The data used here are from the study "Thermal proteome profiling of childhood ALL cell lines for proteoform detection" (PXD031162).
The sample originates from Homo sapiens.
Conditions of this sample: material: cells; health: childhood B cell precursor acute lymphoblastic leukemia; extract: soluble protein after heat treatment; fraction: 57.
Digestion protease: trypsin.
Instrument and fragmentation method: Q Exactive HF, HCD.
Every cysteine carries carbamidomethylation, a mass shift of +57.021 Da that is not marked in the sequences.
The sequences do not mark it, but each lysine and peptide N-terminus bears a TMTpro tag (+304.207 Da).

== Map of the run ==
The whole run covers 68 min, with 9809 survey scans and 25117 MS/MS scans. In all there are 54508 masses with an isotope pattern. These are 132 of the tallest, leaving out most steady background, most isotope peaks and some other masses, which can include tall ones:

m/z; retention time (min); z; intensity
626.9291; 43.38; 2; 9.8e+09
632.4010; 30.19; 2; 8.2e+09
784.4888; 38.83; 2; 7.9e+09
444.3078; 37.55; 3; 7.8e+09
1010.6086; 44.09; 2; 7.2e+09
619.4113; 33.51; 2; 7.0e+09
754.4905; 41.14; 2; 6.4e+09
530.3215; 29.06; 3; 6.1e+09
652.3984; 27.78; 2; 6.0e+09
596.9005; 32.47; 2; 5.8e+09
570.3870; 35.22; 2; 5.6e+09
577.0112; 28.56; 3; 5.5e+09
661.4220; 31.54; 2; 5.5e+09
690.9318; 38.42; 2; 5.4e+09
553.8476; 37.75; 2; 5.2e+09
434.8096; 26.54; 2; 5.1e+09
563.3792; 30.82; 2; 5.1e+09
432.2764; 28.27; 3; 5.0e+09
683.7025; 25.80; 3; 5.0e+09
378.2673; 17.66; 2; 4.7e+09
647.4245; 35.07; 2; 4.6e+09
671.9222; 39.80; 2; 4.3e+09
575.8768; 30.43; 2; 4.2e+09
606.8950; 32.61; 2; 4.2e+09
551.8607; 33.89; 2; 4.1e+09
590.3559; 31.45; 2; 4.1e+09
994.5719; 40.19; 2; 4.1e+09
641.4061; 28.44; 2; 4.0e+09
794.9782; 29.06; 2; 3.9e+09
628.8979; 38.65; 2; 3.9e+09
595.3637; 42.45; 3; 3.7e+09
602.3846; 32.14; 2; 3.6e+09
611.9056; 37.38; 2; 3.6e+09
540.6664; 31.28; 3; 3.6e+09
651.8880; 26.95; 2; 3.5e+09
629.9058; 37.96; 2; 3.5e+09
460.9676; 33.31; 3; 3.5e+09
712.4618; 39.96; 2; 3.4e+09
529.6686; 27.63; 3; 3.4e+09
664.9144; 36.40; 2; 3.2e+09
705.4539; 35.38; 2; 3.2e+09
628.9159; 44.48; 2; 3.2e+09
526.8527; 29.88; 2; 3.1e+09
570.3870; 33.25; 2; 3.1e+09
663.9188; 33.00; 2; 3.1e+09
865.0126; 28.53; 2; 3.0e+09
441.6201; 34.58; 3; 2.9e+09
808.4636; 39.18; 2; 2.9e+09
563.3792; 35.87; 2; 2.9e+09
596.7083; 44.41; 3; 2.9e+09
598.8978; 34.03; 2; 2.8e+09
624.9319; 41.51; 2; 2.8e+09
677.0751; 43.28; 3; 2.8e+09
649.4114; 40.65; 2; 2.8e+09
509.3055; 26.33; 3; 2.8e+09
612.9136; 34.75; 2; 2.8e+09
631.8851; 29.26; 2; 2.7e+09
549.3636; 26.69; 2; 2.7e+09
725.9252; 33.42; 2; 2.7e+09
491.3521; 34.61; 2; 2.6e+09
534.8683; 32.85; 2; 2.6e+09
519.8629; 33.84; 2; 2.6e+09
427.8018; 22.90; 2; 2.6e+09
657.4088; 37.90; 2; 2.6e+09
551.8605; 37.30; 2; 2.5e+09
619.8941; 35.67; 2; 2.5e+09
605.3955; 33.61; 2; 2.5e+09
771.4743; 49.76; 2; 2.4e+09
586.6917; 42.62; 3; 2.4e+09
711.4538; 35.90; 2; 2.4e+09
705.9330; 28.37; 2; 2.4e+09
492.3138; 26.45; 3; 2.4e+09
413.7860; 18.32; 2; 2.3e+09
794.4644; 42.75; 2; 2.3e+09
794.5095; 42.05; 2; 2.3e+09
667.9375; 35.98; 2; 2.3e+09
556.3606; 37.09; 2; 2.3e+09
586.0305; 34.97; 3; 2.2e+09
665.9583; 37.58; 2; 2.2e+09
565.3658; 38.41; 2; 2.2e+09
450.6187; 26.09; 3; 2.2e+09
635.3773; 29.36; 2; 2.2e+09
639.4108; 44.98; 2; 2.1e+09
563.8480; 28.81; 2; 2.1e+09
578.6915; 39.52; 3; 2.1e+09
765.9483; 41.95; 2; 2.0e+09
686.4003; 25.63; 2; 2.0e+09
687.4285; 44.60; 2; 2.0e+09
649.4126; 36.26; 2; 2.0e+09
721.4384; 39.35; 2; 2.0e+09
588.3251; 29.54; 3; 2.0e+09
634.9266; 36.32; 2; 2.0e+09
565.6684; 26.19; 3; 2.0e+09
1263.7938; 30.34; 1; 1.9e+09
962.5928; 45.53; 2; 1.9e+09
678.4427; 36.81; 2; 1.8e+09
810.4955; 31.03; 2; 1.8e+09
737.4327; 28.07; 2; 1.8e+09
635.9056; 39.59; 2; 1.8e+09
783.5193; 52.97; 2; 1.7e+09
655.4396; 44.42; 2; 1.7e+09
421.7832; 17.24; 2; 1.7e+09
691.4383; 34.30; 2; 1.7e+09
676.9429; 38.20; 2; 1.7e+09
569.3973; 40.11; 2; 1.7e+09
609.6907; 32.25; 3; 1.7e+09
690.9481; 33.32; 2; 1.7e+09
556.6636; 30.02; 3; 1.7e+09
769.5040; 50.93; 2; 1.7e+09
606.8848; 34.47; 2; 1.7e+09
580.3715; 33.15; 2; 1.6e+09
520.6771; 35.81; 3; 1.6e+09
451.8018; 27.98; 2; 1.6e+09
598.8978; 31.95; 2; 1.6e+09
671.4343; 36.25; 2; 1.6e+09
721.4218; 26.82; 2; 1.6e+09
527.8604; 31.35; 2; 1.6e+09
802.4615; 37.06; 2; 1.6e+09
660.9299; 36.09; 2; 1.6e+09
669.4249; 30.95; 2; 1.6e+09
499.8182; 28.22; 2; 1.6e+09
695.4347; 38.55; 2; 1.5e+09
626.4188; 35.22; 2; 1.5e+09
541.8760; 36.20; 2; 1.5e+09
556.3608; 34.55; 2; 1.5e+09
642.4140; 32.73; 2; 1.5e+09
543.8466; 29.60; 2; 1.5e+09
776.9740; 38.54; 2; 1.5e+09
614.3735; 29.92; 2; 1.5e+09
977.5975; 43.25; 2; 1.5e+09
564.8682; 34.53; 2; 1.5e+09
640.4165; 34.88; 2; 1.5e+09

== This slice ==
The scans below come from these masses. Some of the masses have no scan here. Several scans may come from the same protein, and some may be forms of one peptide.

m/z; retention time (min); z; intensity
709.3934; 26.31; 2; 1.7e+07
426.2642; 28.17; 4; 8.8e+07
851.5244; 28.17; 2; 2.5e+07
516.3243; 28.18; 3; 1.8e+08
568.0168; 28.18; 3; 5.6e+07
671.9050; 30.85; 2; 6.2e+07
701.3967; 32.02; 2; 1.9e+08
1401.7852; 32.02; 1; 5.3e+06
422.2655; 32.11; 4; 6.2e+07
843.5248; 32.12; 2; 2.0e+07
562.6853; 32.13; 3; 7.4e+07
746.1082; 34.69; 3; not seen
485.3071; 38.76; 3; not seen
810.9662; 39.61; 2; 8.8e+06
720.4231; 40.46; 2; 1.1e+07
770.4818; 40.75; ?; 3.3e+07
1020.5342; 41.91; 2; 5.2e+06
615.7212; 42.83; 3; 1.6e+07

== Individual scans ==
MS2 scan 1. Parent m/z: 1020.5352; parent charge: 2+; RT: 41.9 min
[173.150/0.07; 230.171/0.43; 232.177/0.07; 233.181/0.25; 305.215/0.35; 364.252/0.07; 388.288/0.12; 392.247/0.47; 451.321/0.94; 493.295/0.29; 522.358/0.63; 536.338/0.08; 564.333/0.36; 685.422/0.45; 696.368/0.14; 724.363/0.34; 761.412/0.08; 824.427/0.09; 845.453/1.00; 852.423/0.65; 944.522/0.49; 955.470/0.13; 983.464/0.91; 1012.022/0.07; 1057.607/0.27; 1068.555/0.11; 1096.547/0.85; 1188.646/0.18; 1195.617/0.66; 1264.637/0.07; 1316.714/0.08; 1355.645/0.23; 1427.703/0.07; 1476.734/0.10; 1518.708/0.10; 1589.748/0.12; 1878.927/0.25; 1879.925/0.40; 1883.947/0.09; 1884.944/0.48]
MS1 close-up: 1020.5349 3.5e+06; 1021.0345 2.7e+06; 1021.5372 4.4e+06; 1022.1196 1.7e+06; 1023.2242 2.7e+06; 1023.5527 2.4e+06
Best candidate: STACQMLVCYAK
Probability correct: 99%
Fragment matches: 305.22 (intact tag), 364.25 (a1), 392.25 (b1), 451.32 (y1), 493.30 (b2), 522.36 (y2), 536.34 (a3), 564.33 (b3), 685.42 (y3), 696.37 (a4), 724.36 (b4), 824.43 (a5), 845.45 (y4), 852.42 (b5), 944.52 (y5), 955.47 (a6), 983.46 (b6), 1012.02 (precursor-NH3²⁺), 1057.61 (y6), 1068.56 (a7), 1096.55 (b7), 1188.65 (y7), 1195.62 (b8), 1316.71 (y8), 1355.65 (b9), 1476.73 (y9), 1518.71 (b10), 1589.75 (b11)

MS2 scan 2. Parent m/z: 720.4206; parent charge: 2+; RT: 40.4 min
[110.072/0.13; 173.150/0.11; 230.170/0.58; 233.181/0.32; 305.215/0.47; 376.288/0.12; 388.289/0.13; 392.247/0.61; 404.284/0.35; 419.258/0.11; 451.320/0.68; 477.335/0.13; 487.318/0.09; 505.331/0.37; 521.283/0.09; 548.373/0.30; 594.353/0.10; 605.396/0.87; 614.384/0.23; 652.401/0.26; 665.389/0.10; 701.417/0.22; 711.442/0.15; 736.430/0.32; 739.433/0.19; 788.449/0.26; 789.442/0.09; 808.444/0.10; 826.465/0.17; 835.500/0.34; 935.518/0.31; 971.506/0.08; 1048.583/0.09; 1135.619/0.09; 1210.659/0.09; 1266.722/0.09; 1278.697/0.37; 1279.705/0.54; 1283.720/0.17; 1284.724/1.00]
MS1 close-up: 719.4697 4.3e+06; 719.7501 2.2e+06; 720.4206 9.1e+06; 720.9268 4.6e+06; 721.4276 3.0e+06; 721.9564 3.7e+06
Best candidate: SIFSSYK
Probability correct: 90%
Fragment matches: 305.22 (intact tag), 392.25 (b1), 451.32 (y1), 477.34 (a2), 487.32 (b2-H2O), 505.33 (b2), 614.38 (y2), 652.40 (b3), 701.42 (y3), 711.44 (a4), 739.43 (b4), 788.45 (y4), 826.47 (b5), 935.52 (y5)

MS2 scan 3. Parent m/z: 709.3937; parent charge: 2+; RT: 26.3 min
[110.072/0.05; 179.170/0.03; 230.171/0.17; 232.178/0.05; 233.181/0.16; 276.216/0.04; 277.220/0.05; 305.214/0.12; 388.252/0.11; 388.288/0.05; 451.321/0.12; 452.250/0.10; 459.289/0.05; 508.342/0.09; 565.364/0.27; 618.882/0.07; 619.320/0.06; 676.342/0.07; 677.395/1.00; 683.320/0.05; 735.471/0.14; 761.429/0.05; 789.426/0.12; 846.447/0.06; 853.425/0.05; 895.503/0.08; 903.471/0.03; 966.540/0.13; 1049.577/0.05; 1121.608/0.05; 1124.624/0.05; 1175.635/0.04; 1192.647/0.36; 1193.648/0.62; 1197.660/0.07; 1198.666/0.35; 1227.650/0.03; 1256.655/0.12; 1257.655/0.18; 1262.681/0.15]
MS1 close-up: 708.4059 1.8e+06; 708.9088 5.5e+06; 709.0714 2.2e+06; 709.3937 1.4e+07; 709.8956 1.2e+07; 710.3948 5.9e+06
Best candidate: M[Oxidation]ACGLGGK
Probability correct: 99%
Fragment matches: 305.21 (intact tag), 451.32 (y1), 452.25 (b1), 459.29 (b2-CH4SO), 508.34 (y2), 565.36 (y3), 619.32 (b3-CH4SO), 676.34 (b4-CH4SO), 677.40 (precursor-CH4SO²⁺), 683.32 (b3), 735.47 (y5), 789.43 (b5-CH4SO), 846.45 (b6-CH4SO), 853.43 (b5), 895.50 (y6), 903.47 (b7-CH4SO), 966.54 (y7)

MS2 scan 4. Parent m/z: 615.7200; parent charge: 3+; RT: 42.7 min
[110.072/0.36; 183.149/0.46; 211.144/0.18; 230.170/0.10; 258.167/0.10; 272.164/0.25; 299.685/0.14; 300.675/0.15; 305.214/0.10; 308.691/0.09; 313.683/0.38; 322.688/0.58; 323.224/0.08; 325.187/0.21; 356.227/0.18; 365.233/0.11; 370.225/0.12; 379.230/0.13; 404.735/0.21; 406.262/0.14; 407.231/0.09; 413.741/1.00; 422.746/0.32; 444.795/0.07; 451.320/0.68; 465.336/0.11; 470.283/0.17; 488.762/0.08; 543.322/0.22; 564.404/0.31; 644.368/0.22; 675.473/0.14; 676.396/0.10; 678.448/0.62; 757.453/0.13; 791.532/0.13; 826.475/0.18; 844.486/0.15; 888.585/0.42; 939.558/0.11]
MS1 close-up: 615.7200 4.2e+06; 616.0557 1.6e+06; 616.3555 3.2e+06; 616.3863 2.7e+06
Best candidate: THTISLPINLK
Probability correct: 99%
Fragment matches: 110.07 (immonium H), 183.15 (int LP-CO), 211.14 (int LP), 272.16 (b2²⁺), 305.21 (intact tag), 313.68 (b3-H2O²⁺), 322.69 (b3²⁺), 325.19 (int PIN), 370.23 (b4-H2O²⁺), 379.23 (b4²⁺), 406.26 (b1), 413.74 (b5-H2O²⁺), 422.75 (b5²⁺), 444.80 (y5²⁺), 451.32 (y1), 470.28 (b6-H2O²⁺), 543.32 (b2), 564.40 (y2), 644.37 (b3), 678.45 (y3), 757.45 (b4), 791.53 (y4), 826.48 (b5-H2O), 844.49 (b5), 888.59 (y5), 939.56 (b6-H2O)

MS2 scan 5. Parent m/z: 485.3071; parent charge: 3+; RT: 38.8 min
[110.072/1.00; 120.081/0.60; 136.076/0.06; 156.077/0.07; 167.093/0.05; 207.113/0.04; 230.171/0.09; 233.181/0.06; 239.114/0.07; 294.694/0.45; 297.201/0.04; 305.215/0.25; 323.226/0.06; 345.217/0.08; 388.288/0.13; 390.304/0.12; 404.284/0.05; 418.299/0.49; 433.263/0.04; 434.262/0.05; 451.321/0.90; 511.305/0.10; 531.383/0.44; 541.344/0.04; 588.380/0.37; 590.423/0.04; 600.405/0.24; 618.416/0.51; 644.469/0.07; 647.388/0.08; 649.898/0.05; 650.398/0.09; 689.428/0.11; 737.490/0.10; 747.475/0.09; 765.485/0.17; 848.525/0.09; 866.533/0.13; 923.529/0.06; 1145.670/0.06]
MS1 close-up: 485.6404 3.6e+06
Best candidate: LLSFTHK
Probability correct: 99%
Fragment matches: 110.07 (immonium H), 120.08 (immonium F), 239.11 (int TH), 294.69 (y2²⁺), 305.22 (intact tag), 345.22 (y3²⁺), 390.30 (a1), 418.30 (b1), 451.32 (y1), 531.38 (b2), 588.38 (y2), 590.42 (a3), 600.41 (b3-H2O), 618.42 (b3), 689.43 (y3), 737.49 (a4), 747.48 (b4-H2O), 765.49 (b4), 848.53 (b5-H2O), 866.53 (b5), 923.53 (y5)

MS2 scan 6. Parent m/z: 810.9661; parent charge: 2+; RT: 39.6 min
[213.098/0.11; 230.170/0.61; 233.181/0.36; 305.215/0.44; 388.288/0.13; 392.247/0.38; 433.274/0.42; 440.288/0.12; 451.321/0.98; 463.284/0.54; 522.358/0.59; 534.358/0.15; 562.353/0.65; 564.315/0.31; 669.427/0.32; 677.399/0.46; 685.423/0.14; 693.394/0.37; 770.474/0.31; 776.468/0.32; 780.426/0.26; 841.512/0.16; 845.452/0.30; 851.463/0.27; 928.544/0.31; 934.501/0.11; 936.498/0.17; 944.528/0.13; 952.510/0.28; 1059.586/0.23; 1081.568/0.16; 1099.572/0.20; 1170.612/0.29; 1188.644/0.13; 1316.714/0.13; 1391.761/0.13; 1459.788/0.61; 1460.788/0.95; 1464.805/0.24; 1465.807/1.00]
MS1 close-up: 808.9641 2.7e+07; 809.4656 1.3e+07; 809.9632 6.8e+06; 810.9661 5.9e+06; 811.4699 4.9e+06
Relative to scan 1, this peptide measures about 419.14 Da lighter. Shared peaks include that scan's y1, y2, y3, y4, y5 and y7. Moved by the same mass: scan 1's b5 to 433.27 (b1 here), b6 to 564.32 (b2 here), b7 to 677.40 (b3 here), b8 to 776.47 (b4 here), b9 to 936.50 (b5 here).
Best candidate: QMLVCYAK
Probability correct: 90%
Fragment matches: 305.22 (intact tag), 433.27 (b1), 451.32 (y1), 522.36 (y2), 564.32 (b2), 677.40 (b3), 685.42 (y3), 776.47 (b4), 845.45 (y4), 936.50 (b5), 944.53 (y5), 1099.57 (b6), 1188.64 (y7)

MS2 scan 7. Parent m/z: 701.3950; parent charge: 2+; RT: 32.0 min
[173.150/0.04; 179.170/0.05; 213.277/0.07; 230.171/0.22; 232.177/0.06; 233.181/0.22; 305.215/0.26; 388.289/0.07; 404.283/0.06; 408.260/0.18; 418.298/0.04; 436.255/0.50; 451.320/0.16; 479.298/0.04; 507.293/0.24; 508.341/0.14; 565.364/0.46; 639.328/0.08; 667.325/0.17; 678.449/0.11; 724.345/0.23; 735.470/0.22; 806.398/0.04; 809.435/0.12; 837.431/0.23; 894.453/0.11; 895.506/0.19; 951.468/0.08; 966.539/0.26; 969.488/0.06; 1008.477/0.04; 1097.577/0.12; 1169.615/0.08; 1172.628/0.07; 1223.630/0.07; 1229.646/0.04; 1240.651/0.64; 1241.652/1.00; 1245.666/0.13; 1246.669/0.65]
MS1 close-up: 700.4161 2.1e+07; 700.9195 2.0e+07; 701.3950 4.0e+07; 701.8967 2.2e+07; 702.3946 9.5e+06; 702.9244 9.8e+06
Against scan 3, the neutral mass is about 16.00 Da lighter. Shared peaks include that scan's y1, y2, y3, y5, y6 and y7. Moved by the same mass: scan 3's b1 to 436.26, b3 to 667.33, b5 to 837.43.
Best candidate: MACGLGGK
Probability correct: 99%
Fragment matches: 305.22 (intact tag), 408.26 (a1), 436.26 (b1), 451.32 (y1), 479.30 (a2), 507.29 (b2), 508.34 (y2), 565.36 (y3), 639.33 (a3), 667.33 (b3), 678.45 (y4), 724.35 (b4), 735.47 (y5), 809.44 (a5), 837.43 (b5), 894.45 (b6), 895.51 (y6), 951.47 (b7), 966.54 (y7)

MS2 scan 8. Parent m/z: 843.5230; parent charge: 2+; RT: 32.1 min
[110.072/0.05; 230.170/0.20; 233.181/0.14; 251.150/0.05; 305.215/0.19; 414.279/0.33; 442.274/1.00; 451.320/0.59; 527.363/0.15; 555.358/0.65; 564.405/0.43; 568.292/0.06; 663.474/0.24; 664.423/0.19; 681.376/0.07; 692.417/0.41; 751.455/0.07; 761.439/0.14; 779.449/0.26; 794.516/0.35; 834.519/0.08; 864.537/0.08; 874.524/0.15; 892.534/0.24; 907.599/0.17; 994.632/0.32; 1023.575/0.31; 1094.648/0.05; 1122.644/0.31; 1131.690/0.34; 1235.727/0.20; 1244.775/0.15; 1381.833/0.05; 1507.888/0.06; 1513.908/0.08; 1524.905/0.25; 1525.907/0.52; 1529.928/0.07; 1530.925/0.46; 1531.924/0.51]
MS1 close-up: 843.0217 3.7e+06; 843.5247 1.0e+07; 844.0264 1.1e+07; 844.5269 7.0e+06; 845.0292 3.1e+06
Best candidate: HLHSIMVLK
Probability correct: 99%
Fragment matches: 110.07 (immonium H), 251.15 (int LH), 305.22 (intact tag), 414.28 (a1), 442.27 (b1), 451.32 (y1), 527.36 (a2), 555.36 (b2), 564.41 (y2), 663.47 (y3), 664.42 (a3), 692.42 (b3), 751.46 (a4), 761.44 (b4-H2O), 779.45 (b4), 794.52 (y4), 834.52 (precursor-H2O²⁺), 864.54 (a5), 874.52 (b5-H2O), 892.53 (b5), 907.60 (y5), 994.63 (y6), 1023.58 (b6), 1094.65 (a7), 1122.64 (b7), 1131.69 (y7), 1235.73 (b8), 1244.78 (y8)

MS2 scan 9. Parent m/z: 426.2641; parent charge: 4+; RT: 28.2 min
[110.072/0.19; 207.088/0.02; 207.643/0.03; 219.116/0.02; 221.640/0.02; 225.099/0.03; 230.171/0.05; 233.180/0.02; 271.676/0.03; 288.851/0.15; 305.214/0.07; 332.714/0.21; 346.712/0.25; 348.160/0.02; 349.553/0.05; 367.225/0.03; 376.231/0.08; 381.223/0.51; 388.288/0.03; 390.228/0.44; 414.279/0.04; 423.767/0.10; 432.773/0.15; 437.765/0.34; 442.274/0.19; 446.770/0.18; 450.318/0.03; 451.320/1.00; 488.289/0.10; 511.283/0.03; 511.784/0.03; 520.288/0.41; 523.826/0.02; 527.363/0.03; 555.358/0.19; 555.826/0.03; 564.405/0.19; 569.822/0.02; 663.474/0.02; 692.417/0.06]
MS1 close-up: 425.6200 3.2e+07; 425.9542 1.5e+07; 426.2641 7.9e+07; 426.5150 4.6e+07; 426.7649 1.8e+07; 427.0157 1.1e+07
Against scan 8, the neutral mass is about 16.00 Da heavier. The peaks in common include scan 8's b1, b2, b3, y1, y2 and y3.
Best candidate: HLHSIM[Oxidation]VLK
Probability correct: 99%
Fragment matches: 110.07 (immonium H), 207.09 (int HS-H2O), 221.64 (b1²⁺), 225.10 (int HS), 305.21 (intact tag), 346.71 (b3²⁺), 348.16 (int SIM[Oxidation]), 381.22 (b4-H2O²⁺), 390.23 (b4²⁺), 414.28 (a1), 437.77 (b5-H2O²⁺), 442.27 (b1), 446.77 (b5²⁺), 451.32 (y1), 511.28 (b6-H2O²⁺), 511.78 (b6-H2O²⁺ iso1), 520.29 (b6²⁺), 527.36 (a2), 555.36 (b2), 564.41 (y2), 569.82 (b7²⁺), 663.47 (y3), 692.42 (b3)

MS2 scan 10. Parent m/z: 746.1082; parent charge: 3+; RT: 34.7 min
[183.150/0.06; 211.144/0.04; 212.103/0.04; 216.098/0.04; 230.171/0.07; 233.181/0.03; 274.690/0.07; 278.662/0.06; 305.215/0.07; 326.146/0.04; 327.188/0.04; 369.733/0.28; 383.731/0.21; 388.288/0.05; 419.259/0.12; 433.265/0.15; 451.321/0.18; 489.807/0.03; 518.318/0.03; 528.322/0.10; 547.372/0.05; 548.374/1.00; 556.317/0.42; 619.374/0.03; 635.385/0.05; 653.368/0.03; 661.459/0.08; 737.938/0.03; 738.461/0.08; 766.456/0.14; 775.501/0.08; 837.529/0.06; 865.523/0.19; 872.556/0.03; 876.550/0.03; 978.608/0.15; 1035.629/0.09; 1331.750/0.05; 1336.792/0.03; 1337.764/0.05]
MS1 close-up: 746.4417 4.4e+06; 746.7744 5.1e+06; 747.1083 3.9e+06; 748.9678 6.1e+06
Best candidate: NHPIVLGPNNTNLPK
Probability correct: 99%
Fragment matches: 183.15 (int PI-CO), 211.14 (int PI), 212.10 (int PN), 216.10 (int NT), 274.69 (y2²⁺), 278.66 (b2²⁺), 305.22 (intact tag), 326.15 (int PNN), 327.19 (b3²⁺), 383.73 (b4²⁺), 419.26 (b1), 433.27 (b5²⁺), 451.32 (y1), 489.81 (b6²⁺), 518.32 (b7²⁺), 528.32 (a2), 548.37 (y2), 556.32 (b2), 653.37 (b3), 661.46 (y3), 738.46 (a4), 766.46 (b4), 775.50 (y4), 837.53 (a5), 865.52 (b5), 876.55 (y5), 978.61 (b6), 1035.63 (b7)

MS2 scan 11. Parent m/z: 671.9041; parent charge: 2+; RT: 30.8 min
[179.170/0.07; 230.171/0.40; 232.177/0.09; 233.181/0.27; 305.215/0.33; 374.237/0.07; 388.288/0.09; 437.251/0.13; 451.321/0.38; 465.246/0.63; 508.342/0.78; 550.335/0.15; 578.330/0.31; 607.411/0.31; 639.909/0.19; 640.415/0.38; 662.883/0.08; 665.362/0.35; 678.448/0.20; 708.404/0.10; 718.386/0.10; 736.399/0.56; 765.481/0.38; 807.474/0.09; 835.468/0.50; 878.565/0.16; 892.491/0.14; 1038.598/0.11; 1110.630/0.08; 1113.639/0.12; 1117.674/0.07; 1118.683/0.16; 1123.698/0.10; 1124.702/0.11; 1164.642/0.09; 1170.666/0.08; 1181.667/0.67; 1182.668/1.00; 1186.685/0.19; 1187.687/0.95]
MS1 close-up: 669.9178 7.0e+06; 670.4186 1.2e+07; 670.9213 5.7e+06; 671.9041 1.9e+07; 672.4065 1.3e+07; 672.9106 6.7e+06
Best candidate: CISAVGK
Probability correct: 99%
Fragment matches: 305.22 (intact tag), 374.24 (y5-H2O²⁺), 437.25 (a1), 451.32 (y1), 465.25 (b1), 508.34 (y2), 550.34 (a2), 578.33 (b2), 607.41 (y3), 665.36 (b3), 678.45 (y4), 708.40 (a4), 718.39 (b4-H2O), 736.40 (b4), 765.48 (y5), 807.47 (a5), 835.47 (b5), 878.57 (y6), 892.49 (b6)

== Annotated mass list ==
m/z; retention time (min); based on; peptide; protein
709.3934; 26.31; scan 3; M[Oxidation]ACGLGGK; IPO5
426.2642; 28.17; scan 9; HLHSIM[Oxidation]VLK; IPO5
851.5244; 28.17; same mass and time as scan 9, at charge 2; HLHSIM[Oxidation]VLK; IPO5
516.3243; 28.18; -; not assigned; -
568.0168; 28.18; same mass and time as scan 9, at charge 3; HLHSIM[Oxidation]VLK; IPO5
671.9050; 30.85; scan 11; CISAVGK; IPO5
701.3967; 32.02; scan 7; MACGLGGK; IPO5
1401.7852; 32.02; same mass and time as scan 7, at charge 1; MACGLGGK; IPO5
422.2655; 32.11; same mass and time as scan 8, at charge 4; HLHSIMVLK; IPO5
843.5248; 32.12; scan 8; HLHSIMVLK; IPO5
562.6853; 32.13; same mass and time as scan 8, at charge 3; HLHSIMVLK; IPO5
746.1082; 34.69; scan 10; NHPIVLGPNNTNLPK; IPO5
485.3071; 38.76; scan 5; LLSFTHK; VWA8
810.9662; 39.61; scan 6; QMLVCYAK; IPO5
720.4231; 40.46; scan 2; SIFSSYK; IPO5
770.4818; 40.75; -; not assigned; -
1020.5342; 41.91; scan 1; STACQMLVCYAK; IPO5
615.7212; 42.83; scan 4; THTISLPINLK; VWA8

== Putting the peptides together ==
- Scans 1, 2, 3, 6, 7, 8, 9, 10 and 11: 7 peptides of Importin-5 (IPO5, O00410). These scans cover residues 346-353, 488-496, 679-690, 848-854, 972-978 and 1023-1037 of its 1097 residues.
- Scans 4 and 5: 2 peptides of von Willebrand factor A domain-containing protein 8 (VWA8, A3KMH1). These scans cover residues 635-641 and 1260-1270 of its 1905 residues.